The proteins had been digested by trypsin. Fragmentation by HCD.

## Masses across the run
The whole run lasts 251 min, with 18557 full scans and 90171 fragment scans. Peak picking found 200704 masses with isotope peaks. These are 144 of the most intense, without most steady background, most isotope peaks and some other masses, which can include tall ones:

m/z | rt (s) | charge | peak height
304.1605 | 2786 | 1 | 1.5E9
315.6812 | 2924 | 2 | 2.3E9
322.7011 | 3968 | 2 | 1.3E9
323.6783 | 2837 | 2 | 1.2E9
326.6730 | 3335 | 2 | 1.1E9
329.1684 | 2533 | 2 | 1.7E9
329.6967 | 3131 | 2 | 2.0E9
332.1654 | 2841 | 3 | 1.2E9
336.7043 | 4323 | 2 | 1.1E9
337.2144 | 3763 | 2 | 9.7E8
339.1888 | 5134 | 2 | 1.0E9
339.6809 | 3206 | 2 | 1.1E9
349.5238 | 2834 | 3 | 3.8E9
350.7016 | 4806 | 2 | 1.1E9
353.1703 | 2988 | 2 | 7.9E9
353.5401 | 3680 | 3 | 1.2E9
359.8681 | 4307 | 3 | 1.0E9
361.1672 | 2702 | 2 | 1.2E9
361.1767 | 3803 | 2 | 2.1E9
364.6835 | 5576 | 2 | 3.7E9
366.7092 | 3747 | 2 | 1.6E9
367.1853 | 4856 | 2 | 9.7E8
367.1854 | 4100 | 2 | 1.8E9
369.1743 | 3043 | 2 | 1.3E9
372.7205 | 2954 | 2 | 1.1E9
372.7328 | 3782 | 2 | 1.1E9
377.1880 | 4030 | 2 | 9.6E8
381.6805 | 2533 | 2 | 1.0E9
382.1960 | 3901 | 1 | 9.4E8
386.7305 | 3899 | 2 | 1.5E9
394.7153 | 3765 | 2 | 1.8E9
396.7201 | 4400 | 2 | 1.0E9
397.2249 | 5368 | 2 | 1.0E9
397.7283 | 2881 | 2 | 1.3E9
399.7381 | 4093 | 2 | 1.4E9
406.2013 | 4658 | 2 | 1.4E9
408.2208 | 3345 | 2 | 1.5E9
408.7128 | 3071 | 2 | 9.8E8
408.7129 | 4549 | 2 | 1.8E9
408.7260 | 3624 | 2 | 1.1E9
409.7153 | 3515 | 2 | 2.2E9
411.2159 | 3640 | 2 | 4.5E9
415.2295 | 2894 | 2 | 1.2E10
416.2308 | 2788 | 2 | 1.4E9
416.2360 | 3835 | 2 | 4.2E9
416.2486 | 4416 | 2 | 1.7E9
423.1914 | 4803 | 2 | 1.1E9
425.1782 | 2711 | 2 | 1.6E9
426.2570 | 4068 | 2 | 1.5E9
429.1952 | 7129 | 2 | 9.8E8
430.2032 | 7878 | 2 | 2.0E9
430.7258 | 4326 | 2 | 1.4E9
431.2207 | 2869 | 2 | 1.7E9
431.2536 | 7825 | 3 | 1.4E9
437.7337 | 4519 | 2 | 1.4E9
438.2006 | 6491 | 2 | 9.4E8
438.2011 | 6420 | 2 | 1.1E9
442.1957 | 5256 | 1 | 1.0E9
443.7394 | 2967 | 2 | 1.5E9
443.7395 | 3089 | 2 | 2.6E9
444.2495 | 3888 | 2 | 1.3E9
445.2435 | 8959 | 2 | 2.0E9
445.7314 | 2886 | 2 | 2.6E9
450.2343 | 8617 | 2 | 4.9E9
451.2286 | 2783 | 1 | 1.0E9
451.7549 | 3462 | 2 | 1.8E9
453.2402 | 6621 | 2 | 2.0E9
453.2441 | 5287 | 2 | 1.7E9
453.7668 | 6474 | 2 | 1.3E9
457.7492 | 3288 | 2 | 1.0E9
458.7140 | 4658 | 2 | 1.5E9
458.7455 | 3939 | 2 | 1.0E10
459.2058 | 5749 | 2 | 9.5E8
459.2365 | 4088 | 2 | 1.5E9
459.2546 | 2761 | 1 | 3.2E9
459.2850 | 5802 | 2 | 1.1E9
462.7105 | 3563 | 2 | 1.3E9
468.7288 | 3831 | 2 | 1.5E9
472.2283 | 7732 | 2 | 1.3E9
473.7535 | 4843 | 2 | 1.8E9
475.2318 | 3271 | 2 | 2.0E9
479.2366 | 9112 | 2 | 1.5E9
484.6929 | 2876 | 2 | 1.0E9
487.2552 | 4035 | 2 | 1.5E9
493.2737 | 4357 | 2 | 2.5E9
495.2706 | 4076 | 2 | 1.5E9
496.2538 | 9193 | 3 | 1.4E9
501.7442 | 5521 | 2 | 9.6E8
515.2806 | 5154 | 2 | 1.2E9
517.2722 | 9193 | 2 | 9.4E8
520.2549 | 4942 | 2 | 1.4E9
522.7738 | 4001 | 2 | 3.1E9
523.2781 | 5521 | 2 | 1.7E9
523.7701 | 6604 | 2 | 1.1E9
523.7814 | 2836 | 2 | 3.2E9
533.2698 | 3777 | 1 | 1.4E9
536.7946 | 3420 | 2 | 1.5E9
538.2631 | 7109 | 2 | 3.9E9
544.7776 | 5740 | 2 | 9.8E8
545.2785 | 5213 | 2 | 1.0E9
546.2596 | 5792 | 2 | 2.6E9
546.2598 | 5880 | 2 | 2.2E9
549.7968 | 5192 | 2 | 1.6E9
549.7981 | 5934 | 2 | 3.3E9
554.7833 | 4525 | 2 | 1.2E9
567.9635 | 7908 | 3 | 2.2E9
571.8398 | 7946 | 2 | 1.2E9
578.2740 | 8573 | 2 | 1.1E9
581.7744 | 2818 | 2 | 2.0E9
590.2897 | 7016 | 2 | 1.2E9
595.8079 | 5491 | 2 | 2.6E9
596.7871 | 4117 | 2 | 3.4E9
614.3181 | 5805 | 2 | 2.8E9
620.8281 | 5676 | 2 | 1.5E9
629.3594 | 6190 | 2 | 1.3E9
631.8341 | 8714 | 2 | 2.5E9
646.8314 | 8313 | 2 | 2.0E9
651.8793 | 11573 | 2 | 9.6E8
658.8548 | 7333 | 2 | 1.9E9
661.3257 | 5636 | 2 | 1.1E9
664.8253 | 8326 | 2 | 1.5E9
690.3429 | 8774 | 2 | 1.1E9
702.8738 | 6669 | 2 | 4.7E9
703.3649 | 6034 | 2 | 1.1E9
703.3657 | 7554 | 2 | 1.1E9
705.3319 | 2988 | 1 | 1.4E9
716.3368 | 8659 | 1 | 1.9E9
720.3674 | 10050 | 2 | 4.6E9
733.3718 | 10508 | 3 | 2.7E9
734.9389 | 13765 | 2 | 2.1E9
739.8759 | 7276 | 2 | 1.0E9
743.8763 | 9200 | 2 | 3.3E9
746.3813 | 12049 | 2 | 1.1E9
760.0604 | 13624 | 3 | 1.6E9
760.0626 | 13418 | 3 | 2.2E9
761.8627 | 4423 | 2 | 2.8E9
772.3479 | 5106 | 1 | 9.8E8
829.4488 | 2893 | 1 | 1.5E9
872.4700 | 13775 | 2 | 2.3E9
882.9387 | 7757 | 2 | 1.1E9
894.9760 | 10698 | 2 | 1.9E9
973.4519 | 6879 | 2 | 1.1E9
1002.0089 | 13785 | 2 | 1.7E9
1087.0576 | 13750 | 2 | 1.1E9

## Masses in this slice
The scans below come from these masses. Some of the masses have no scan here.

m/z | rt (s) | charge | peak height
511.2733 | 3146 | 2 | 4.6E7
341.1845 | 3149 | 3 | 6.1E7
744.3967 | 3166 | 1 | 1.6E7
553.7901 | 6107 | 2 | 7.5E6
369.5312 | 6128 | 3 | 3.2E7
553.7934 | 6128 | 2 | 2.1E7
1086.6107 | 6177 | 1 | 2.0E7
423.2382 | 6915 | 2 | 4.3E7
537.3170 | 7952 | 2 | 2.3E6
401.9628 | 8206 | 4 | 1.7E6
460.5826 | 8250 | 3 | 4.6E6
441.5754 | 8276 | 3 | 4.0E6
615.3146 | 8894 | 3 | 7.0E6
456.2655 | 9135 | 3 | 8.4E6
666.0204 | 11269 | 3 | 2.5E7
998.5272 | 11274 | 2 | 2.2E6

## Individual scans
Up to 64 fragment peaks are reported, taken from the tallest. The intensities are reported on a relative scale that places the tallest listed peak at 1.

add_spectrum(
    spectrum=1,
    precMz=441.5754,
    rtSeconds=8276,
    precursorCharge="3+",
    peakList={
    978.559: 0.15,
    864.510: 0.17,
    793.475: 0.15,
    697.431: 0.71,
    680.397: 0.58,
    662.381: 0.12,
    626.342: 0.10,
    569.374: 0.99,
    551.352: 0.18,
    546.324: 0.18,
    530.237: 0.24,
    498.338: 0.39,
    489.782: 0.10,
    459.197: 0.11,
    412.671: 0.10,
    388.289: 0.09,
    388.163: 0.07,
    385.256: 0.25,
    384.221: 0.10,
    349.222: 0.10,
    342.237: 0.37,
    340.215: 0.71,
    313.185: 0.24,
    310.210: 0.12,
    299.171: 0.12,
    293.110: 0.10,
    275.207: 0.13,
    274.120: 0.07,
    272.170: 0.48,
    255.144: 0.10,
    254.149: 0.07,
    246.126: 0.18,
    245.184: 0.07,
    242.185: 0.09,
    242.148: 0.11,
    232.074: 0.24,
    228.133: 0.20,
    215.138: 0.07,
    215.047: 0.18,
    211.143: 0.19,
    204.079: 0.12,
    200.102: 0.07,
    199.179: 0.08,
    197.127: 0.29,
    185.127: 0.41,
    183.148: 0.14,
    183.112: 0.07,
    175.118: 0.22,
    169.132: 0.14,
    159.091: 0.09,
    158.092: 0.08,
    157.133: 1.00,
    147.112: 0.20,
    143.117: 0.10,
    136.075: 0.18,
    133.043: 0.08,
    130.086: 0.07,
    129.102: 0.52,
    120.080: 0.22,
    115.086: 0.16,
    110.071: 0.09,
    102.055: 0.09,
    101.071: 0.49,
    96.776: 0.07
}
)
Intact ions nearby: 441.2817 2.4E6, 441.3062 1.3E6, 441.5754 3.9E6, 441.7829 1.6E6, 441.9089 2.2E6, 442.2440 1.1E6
What each peak is: imm(E) at 102.055, y(1)-H2O at 129.102, y(1)-NH3 at 130.086, imm(C(cam)) at 133.043, imm(Y) at 136.075, y(1) at 147.112, a(2) at 204.079, b(2) at 232.074, y(2) at 275.207, internal-LNA at 299.171, internal-C[Carbamidomethyl]LN at 388.163, y(3) at 388.289, b(4) at 459.197, y(8)²⁺ at 489.782, b(5) at 530.237, y(9)²⁺ at 546.324, y(4) at 551.352, y(10)²⁺ at 626.342, y(5)-H2O at 662.381, y(5) at 680.397, y(6) at 793.475, y(7) at 864.510, y(8) at 978.559
Peptide: AC[Carbamidomethyl]LNAIEYLKK (very high)

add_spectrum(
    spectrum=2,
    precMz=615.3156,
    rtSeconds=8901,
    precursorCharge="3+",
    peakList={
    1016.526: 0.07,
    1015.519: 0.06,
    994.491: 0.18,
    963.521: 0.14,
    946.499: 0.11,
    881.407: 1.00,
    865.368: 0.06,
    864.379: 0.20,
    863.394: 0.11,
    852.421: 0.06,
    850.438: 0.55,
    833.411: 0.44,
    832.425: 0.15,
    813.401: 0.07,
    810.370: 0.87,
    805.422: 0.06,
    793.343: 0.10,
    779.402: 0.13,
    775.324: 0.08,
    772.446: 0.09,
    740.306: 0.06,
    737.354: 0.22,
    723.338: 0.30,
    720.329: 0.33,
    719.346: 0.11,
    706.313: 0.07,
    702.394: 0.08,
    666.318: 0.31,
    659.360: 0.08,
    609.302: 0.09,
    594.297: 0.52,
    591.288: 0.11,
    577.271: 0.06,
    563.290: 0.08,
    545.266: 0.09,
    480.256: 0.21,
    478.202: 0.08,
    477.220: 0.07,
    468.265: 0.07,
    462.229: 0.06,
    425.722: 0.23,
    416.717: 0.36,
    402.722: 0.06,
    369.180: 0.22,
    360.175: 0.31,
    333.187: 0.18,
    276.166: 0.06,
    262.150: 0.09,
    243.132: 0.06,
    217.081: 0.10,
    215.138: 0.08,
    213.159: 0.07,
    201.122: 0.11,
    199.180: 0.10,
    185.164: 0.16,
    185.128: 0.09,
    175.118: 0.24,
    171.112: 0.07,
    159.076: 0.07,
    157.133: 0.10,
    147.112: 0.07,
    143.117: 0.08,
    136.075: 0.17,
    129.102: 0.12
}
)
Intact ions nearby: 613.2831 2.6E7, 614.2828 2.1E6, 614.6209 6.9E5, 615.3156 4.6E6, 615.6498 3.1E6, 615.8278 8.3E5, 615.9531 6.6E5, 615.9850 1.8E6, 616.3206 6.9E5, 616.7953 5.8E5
What each peak is: internal-IA-CO at 157.133, internal-AS at 159.076, y(1) at 175.118, internal-IA at 185.128, internal-LE-CO at 215.138, internal-SE at 217.081, internal-LE at 243.132, y(2) at 262.150, y(3) at 333.187, b(6)-H2O²⁺ at 360.175, b(6)²⁺ at 369.180, b(7)-H2O²⁺ at 416.717, b(7)²⁺ at 425.722, b(4)-H2O at 477.220, b(4)-NH3 at 478.202, y(4) at 480.256, y(5)-NH3 at 577.271, b(5)-NH3 at 591.288, y(5) at 594.297, p-H2O³⁺ at 609.302, y(6)-NH3 at 706.313, b(6)-H2O at 719.346, b(6)-NH3 at 720.329, y(6) at 723.338, b(6) at 737.354, y(7)-NH3 at 793.343, y(7) at 810.370, b(7)-H2O at 832.425, b(7)-NH3 at 833.411, b(7) at 850.438, y(8)-H2O at 863.394, y(8)-NH3 at 864.379, y(8) at 881.407, b(8)-NH3 at 946.499, b(8) at 963.521, y(9) at 994.491
Peptide: QQTHLELIASENFASR (very high)

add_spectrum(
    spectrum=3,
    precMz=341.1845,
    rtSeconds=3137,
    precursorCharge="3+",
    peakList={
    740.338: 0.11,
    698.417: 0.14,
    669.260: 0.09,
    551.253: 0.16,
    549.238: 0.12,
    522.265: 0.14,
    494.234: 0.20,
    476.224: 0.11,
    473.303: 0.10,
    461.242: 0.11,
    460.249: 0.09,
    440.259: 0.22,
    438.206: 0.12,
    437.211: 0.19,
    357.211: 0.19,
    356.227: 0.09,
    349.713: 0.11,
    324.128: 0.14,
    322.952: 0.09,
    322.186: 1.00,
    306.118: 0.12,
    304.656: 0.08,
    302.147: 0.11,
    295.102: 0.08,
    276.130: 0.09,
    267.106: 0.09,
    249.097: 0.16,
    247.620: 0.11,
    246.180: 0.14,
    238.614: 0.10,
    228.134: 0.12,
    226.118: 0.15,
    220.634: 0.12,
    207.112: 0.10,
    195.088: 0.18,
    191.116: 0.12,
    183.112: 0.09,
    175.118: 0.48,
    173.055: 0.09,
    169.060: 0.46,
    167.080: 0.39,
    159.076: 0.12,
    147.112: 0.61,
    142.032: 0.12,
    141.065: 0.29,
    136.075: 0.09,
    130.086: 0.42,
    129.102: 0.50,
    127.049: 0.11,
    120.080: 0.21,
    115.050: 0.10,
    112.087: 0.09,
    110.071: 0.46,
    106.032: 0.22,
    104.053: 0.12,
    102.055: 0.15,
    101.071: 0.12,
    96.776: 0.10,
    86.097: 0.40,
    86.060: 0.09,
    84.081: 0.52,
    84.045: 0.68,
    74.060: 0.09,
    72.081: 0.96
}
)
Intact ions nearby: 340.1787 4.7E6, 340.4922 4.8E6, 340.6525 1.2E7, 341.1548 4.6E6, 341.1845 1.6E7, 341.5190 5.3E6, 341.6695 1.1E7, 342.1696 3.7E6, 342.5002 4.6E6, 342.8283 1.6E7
What each peak is: imm(V) at 72.081, y(1)²⁺ at 74.060, imm(E-H2O) at 84.045, imm(K-NH3) at 84.081, imm(Q) at 101.071, imm(E) at 102.055, imm(H) at 110.071, y(1)-H2O at 129.102, y(1)-NH3 at 130.086, y(1) at 147.112, a(2) at 159.076, b(2)-H2O at 169.060, y(2) at 246.180, b(3)-H2O at 306.118, b(3) at 324.128, y(6)²⁺ at 349.713, y(3)-H2O at 356.227, y(3)-NH3 at 357.211, y(4) at 473.303, b(5) at 549.238, y(6) at 698.417
Peptide: GEHPQVQVK (very high)

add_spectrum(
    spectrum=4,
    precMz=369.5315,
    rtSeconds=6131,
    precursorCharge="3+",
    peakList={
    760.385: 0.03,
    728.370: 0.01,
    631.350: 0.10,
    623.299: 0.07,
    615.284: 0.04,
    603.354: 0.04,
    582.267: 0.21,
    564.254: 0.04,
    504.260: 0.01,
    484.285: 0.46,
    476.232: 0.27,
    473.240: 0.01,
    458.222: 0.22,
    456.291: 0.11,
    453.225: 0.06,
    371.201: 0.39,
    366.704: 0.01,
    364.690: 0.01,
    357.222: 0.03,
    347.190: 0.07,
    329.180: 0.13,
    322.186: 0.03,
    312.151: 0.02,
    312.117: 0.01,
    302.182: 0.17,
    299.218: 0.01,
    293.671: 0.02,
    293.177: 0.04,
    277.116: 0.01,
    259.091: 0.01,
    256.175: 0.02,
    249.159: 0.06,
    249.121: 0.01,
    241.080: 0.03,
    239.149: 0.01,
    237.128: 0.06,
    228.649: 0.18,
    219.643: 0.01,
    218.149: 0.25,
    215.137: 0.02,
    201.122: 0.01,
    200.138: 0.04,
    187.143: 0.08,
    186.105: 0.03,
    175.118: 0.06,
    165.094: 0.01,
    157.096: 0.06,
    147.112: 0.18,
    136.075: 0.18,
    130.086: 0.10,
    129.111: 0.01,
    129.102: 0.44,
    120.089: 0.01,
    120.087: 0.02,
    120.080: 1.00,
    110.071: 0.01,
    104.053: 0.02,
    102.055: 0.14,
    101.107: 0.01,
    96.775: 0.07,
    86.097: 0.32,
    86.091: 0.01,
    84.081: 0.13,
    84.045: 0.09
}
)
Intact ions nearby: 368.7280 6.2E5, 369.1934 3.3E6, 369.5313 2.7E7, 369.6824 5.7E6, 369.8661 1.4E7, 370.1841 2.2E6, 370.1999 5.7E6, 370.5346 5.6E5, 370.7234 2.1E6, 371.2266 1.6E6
What each peak is: imm(E-H2O) at 84.045, imm(K-NH3) at 84.081, imm(L/I) at 86.097, imm(K) at 101.107, imm(E) at 102.055, b(2)-NH3²⁺ at 120.080, y(1)-H2O at 129.102, imm(R) at 129.111, y(1)-NH3 at 130.086, y(1) at 147.112, y(3)-H2O²⁺ at 165.094, b(3)²⁺ at 186.105, y(2)-H2O at 200.138, y(2)-NH3 at 201.122, y(2) at 218.149, b(2)-NH3 at 239.149, internal-EE-H2O at 241.080, internal-FE-CO at 249.121, b(2) at 256.175, internal-EE at 259.091, internal-FE at 277.116, y(5)²⁺ at 312.151, y(3)-H2O at 329.180, y(3) at 347.190, b(3) at 371.201, a(4) at 456.291, y(4)-H2O at 458.222, y(4) at 476.232, b(4) at 484.285, y(8)²⁺ at 504.260, a(5) at 603.354, y(5) at 623.299, b(5) at 631.350
Peptide: VRDLFEEAK (very high)

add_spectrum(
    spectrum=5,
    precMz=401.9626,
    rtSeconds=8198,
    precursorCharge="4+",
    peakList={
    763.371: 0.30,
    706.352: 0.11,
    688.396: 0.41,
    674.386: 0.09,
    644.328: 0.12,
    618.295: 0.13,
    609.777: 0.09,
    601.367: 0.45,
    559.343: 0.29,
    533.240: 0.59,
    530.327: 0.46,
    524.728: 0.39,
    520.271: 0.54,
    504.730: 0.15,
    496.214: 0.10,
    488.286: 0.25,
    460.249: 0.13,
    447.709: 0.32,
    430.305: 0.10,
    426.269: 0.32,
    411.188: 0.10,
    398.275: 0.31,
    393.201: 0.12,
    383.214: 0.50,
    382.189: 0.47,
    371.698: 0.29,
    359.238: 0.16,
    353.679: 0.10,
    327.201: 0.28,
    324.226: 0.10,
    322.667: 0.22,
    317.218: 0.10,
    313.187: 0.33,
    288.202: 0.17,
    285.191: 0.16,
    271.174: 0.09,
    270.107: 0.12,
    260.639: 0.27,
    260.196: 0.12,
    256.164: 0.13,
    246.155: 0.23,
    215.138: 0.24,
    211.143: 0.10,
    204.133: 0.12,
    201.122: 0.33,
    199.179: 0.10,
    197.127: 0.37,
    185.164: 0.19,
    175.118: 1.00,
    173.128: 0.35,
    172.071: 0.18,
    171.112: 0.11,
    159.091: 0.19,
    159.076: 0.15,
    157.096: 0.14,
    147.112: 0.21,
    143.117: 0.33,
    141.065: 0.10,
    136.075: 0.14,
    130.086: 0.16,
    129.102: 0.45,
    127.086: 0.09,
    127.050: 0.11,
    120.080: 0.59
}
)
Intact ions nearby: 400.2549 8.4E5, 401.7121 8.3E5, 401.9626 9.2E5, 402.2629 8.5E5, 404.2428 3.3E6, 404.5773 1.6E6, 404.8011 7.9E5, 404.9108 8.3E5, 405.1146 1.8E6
What each peak is: a(2) at 129.102, internal-IG-CO at 143.117, b(2) at 157.096, imm(W) at 159.091, internal-IG at 171.112, internal-GN at 172.071, y(1) at 175.118, y(2) at 246.155, b(3) at 256.164, y(4)²⁺ at 260.639, internal-GVIG at 327.201, y(5)²⁺ at 353.679, y(6)²⁺ at 382.189, y(3) at 383.214, a(5) at 398.275, b(5) at 426.269, y(7)²⁺ at 447.709, y(8)-NH3²⁺ at 496.214, y(8)²⁺ at 504.730, y(4) at 520.271, y(9)-NH3²⁺ at 524.728, y(9)²⁺ at 533.240, y(11)-NH3²⁺ at 609.777, y(11)²⁺ at 618.295, y(5) at 706.352, y(6) at 763.371
Peptide: VGVIGIGNMGWHHAR isolated at M+1 (very high)

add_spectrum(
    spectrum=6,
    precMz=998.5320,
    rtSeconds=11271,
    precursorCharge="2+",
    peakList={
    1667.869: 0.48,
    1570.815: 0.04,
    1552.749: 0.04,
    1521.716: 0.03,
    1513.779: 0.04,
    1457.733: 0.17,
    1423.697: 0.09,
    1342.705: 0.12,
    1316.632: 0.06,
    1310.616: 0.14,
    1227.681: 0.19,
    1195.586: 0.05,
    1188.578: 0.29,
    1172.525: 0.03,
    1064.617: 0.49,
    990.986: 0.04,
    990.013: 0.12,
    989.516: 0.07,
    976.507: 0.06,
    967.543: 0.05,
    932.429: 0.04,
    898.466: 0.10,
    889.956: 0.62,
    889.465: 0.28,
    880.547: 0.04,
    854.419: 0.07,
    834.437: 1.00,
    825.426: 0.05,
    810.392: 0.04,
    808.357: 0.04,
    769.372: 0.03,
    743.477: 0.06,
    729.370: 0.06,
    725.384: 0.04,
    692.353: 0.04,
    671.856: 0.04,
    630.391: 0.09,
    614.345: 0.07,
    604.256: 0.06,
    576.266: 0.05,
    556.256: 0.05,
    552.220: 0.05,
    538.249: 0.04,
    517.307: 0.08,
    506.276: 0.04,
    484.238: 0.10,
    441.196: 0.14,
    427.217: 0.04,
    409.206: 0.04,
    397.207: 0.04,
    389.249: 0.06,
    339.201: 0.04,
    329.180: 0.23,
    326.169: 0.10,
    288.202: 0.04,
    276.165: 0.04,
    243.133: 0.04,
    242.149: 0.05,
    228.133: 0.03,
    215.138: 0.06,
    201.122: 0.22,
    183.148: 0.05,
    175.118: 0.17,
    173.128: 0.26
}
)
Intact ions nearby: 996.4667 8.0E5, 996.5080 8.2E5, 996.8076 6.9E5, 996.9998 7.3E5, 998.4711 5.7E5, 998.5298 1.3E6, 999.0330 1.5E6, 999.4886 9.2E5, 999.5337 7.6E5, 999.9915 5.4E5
What each peak is: a(2) at 173.128, y(1) at 175.118, b(2) at 201.122, internal-TL at 215.138, internal-VQ at 228.133, internal-LQ at 242.149, y(2) at 288.202, internal-PID at 326.169, b(3) at 329.180, internal-QPI at 339.201, y(3) at 389.249, b(4)-NH3 at 409.206, internal-PIDD at 441.196, y(4) at 517.307, internal-PIDDY at 604.256, y(10)²⁺ at 614.345, y(5) at 630.391, y(11)²⁺ at 671.856, y(12)²⁺ at 729.370, y(6) at 743.477, b(7) at 769.372, y(14)-H2O²⁺ at 825.426, y(14)²⁺ at 834.437, y(15)-H2O²⁺ at 889.465, y(15)-NH3²⁺ at 889.956, y(15)²⁺ at 898.466, b(8) at 932.429, p-H2O²⁺ at 989.516, p-NH3²⁺ at 990.013, y(9) at 1064.617, y(10) at 1227.681, y(11) at 1342.705, y(12) at 1457.733, y(13) at 1570.815, y(14) at 1667.869
Peptide: TVQPIDDYPSHLLQTLR (high)
Another precursor seems to contribute: ELTTEIDNNIEQISSYK/2 at m/z 998.98, with b(2) at 243.133, y(3) at 397.207, y(4) at 484.238, y(6) at 725.384, y(7) at 854.419, y(10) at 1195.586, y(11) at 1310.616, y(12) at 1423.697, y(13) at 1552.749

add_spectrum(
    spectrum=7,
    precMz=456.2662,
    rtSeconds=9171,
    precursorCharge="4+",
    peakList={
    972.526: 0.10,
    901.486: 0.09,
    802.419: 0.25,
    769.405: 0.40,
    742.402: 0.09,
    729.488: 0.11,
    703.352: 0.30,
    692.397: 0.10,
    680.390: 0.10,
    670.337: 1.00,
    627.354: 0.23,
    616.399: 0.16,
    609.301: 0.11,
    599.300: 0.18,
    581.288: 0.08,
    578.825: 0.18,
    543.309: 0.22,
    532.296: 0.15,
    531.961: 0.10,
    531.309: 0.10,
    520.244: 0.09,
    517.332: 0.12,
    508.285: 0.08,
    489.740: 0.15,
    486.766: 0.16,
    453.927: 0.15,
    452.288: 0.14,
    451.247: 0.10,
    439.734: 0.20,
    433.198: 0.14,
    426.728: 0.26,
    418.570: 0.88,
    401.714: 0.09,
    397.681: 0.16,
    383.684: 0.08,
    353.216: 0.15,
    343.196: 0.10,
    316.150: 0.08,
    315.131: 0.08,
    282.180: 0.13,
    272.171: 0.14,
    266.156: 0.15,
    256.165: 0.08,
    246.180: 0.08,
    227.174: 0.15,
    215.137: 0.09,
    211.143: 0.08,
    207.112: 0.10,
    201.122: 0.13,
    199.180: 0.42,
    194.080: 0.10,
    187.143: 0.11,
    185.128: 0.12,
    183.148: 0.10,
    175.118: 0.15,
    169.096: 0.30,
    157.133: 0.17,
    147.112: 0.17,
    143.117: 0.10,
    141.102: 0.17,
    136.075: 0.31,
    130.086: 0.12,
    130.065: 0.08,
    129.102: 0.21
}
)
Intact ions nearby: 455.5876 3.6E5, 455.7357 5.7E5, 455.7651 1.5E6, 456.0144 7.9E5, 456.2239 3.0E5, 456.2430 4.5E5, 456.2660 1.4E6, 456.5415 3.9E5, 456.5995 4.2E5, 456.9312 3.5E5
What each peak is: y(1)-H2O at 129.102, y(1)-NH3 at 130.086, imm(Y) at 136.075, y(1) at 147.112, a(2) at 199.180, b(2) at 227.174, y(2) at 246.180, y(13)³⁺ at 453.927, y(14)³⁺ at 508.285, y(5) at 517.332, y(15)³⁺ at 531.961, y(15)³⁺ isotope at 532.296, y(6) at 616.399, y(13)²⁺ at 680.390, y(7) at 729.488
Peptide: LIAYHEVGHALVGTLVK isolated at M+2 (moderate) / LIAYHEVGHAIVGTLVK isolated at M+2 (very low)

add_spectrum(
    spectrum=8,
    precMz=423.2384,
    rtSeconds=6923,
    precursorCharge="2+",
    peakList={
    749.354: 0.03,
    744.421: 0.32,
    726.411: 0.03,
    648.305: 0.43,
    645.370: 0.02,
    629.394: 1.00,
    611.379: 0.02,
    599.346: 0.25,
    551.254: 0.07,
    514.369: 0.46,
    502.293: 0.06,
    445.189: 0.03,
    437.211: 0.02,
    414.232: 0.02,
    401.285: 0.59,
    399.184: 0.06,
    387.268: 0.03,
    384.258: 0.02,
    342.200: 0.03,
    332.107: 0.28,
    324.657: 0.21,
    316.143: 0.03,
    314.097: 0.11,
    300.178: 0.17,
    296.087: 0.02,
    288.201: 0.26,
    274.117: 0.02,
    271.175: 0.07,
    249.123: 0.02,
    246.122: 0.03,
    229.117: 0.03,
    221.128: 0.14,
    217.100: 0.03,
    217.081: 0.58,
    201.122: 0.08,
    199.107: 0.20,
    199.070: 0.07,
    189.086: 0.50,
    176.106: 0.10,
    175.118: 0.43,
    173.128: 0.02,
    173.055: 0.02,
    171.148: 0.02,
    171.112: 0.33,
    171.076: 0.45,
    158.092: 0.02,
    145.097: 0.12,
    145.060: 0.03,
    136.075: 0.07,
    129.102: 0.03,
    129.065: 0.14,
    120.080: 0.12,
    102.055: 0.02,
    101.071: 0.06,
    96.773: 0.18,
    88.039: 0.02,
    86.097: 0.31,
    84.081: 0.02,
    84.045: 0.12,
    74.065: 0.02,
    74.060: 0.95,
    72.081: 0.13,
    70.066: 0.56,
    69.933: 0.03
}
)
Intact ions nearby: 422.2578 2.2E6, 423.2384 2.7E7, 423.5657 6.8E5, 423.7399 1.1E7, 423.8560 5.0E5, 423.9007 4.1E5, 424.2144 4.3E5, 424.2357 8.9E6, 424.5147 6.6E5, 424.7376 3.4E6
What each peak is: imm(E-H2O) at 84.045, imm(L/I) at 86.097, imm(D) at 88.039, imm(E) at 102.055, y(1)-NH3 at 158.092, y(1) at 175.118, a(2) at 189.086, b(2)-H2O at 199.070, internal-DL-CO at 201.122, b(2) at 217.081, internal-DL at 229.117, y(2)-NH3 at 271.175, y(2) at 288.201, b(3)-H2O at 314.097, b(3) at 332.107, internal-DLL at 342.200, y(3)-NH3 at 384.258, y(3) at 401.285, p-H2O²⁺ at 414.232, b(4) at 445.189, y(4) at 514.369, y(5)-H2O at 611.379, y(5) at 629.394
Peptide: SEDLLLR (very high)

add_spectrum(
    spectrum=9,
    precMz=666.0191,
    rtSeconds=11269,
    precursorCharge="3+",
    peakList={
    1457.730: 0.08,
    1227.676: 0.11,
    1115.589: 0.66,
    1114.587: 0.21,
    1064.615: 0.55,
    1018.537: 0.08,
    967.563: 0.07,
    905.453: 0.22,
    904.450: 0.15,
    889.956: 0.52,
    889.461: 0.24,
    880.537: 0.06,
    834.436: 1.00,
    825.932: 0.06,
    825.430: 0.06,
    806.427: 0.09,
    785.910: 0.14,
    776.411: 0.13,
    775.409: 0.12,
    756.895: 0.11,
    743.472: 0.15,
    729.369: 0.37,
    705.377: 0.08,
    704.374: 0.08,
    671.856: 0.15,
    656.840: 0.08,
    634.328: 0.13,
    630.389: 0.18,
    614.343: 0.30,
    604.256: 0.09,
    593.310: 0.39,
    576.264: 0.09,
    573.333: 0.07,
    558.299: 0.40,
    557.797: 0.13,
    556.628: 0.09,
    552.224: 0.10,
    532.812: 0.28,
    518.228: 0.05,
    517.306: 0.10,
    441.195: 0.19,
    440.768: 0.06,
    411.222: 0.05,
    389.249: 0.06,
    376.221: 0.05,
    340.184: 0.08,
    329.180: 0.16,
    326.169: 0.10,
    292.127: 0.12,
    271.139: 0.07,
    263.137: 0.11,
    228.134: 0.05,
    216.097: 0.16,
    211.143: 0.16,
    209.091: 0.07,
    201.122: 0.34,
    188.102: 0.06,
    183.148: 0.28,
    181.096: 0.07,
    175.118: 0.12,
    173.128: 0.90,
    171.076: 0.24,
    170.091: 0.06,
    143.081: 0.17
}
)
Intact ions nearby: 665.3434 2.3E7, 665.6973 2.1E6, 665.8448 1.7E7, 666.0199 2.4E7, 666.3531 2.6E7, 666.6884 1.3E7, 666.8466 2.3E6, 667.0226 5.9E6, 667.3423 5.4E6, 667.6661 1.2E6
The same neutral mass as scan 6, in a different charge state and at about the same time. The peaks in common include that scan's y(6), y(9), y(10), y(10)²⁺, y(11)²⁺, y(12), y(12)²⁺ and y(14)²⁺.
What each peak is: a(2) at 173.128, y(1) at 175.118, internal-PI-CO at 183.148, b(2) at 201.122, internal-PI at 211.143, internal-VQ at 228.134, internal-PID at 326.169, b(3) at 329.180, y(3) at 389.249, y(7)²⁺ at 440.768, internal-PIDD at 441.195, y(4) at 517.306, y(9)²⁺ at 532.812, y(14)³⁺ at 556.628, internal-PIDDY at 604.256, y(10)²⁺ at 614.343, y(5) at 630.389, y(11)²⁺ at 671.856, y(12)²⁺ at 729.369, y(6) at 743.472, y(13)²⁺ at 785.910, y(14)-H2O²⁺ at 825.430, y(14)-H2O²⁺ isotope at 825.932, y(14)²⁺ at 834.436, y(7) at 880.537, y(15)-H2O²⁺ at 889.461, y(15)-NH3²⁺ at 889.956, y(8) at 967.563, y(9) at 1064.615, y(10) at 1227.676, y(12) at 1457.730
Peptide: TVQPIDDYPSHLLQTLR (very high)

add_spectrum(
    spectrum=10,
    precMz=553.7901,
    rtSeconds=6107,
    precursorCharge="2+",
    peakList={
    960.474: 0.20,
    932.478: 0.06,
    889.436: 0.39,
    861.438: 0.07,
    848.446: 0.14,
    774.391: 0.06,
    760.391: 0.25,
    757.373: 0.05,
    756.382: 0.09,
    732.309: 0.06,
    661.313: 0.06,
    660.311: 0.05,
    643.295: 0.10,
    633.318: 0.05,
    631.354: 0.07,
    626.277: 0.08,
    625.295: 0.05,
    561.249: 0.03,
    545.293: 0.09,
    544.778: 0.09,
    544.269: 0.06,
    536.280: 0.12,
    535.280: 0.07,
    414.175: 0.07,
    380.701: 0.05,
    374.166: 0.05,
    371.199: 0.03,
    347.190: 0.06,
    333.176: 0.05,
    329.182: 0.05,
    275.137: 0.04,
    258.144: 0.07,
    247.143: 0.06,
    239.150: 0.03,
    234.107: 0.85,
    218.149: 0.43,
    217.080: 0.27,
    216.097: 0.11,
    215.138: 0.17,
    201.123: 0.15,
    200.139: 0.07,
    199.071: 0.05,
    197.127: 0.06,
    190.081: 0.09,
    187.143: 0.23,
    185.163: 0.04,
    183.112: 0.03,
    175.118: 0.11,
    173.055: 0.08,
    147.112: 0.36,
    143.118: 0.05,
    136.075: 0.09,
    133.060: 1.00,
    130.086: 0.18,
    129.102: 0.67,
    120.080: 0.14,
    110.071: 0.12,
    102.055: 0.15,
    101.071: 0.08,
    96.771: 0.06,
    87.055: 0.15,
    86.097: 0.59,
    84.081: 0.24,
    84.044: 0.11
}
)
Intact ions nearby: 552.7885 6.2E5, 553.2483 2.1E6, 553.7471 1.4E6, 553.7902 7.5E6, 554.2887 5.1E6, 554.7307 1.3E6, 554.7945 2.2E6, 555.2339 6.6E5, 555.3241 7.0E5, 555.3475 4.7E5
Same neutral mass as scan 4, in a different charge state and at about the same time. Shared peaks include that scan's b(3), b(5), y(1), y(2) and y(3).
What each peak is: imm(E-H2O) at 84.044, imm(K-NH3) at 84.081, imm(L/I) at 86.097, imm(E) at 102.055, imm(F) at 120.080, y(1)-H2O at 129.102, y(1)-NH3 at 130.086, y(1) at 147.112, y(2)-H2O at 200.139, y(2)-NH3 at 201.123, y(2) at 218.149, b(2)-NH3 at 239.150, y(3)-H2O at 329.182, y(3) at 347.190, b(3) at 371.199, b(6)²⁺ at 380.701, b(5) at 631.354, b(6) at 760.391, a(7) at 861.438, b(7) at 889.436, a(8) at 932.478, b(8) at 960.474
Peptide: VRDLFEEAK (high)

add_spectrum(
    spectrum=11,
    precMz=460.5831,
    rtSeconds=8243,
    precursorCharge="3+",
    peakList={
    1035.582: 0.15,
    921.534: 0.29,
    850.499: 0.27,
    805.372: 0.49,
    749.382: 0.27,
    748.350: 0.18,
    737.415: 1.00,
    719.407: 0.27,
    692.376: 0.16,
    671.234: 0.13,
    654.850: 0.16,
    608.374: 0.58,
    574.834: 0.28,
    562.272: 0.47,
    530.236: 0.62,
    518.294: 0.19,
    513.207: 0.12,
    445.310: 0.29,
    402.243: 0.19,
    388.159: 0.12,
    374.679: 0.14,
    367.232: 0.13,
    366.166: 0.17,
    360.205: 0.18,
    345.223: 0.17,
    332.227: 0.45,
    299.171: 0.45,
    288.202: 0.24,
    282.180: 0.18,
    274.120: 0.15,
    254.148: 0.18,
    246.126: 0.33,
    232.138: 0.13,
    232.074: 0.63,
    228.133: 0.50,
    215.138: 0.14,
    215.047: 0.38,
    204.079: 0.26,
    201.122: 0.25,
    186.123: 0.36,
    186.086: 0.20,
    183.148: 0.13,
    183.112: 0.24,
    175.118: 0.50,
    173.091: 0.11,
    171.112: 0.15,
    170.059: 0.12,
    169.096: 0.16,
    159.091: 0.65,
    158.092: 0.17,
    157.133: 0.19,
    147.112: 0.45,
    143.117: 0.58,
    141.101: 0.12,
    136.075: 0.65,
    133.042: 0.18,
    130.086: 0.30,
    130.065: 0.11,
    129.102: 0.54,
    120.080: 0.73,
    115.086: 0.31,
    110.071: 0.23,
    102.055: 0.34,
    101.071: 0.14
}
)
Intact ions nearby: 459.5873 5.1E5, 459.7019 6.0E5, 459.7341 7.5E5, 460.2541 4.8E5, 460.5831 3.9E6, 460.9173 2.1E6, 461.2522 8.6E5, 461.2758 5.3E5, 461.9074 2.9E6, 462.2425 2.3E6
Against scan 1, this peptide measures about 57.02 Da heavier. Shared peaks include scan 1's b(2), b(5) and y(1). Shifted by that mass: scan 1's y(2) to 332.227, y(3) to 445.310, y(4) to 608.374, y(5) to 737.415, y(6) to 850.499.
What each peak is: imm(E) at 102.055, y(1)-H2O at 129.102, y(1)-NH3 at 130.086, imm(C(cam)) at 133.042, imm(Y) at 136.075, y(1) at 147.112, a(2) at 204.079, b(2) at 232.074, internal-LNA at 299.171, y(2) at 332.227, y(5)-H2O²⁺ at 360.205, y(3) at 445.310, b(5)-NH3 at 513.207, y(8)²⁺ at 518.294, b(5) at 530.236, y(9)²⁺ at 574.834, y(4) at 608.374, y(10)²⁺ at 654.850, y(5)-H2O at 719.407, y(5) at 737.415, y(6) at 850.499, y(7) at 921.534, y(8) at 1035.582
Peptide: AC[Carbamidomethyl]LNAIEYLK[Carbamidomethyl]K (high)

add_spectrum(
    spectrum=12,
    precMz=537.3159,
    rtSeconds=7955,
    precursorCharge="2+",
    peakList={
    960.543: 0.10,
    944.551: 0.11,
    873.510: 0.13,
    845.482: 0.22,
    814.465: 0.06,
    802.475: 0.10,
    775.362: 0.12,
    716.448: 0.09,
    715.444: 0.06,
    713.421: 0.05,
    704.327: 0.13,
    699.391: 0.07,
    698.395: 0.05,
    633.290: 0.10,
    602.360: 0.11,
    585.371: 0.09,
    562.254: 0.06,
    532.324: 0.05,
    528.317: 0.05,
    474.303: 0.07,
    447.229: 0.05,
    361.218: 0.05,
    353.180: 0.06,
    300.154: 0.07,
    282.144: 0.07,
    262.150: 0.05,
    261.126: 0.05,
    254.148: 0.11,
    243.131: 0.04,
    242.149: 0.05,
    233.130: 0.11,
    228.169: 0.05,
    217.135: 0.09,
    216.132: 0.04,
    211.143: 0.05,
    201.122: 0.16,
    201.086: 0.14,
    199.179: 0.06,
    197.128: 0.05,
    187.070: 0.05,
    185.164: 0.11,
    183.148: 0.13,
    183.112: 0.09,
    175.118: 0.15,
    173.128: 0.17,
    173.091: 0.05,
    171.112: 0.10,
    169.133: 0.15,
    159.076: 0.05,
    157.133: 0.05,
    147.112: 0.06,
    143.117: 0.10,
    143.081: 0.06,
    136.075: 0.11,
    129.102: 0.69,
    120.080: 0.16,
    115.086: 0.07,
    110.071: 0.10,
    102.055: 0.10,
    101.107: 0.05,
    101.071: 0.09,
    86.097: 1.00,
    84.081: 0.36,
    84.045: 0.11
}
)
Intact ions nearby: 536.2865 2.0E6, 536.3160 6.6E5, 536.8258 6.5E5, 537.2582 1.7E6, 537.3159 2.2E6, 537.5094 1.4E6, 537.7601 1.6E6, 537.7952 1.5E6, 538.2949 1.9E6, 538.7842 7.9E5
What each peak is: imm(Q-NH3) at 84.045, imm(L/I) at 86.097, imm(Q) at 101.071, a(2) at 173.128, y(1) at 175.118, b(2)-H2O at 183.112, b(2) at 201.122, b(3)-H2O at 254.148, y(2) at 262.150, y(3) at 361.218, y(4) at 474.303, p-H2O²⁺ at 528.317, y(5) at 602.360, b(7) at 713.421, y(6) at 715.444, y(7) at 802.475, y(8) at 873.510, y(9) at 960.543
Peptide: LSASLQLVSR (very high)

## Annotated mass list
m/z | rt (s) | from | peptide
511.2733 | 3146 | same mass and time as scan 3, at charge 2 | GEHPQVQVK
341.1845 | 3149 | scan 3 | GEHPQVQVK
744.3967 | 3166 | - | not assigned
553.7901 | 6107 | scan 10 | VRDLFEEAK
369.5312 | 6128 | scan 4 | VRDLFEEAK
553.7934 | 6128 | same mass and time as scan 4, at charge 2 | VRDLFEEAK
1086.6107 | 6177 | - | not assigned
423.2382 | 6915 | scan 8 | SEDLLLR
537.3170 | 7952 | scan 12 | LSASLQLVSR
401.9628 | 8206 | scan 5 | VGVIGIGNMGWHHAR isolated at M+1
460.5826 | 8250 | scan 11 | AC[Carbamidomethyl]LNAIEYLK[Carbamidomethyl]K
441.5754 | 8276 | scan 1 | AC[Carbamidomethyl]LNAIEYLKK
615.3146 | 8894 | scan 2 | QQTHLELIASENFASR
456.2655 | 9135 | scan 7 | LIAYHEVGHALVGTLVK isolated at M+2 (I or L uncertain)
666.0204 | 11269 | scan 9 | TVQPIDDYPSHLLQTLR
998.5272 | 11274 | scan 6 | TVQPIDDYPSHLLQTLR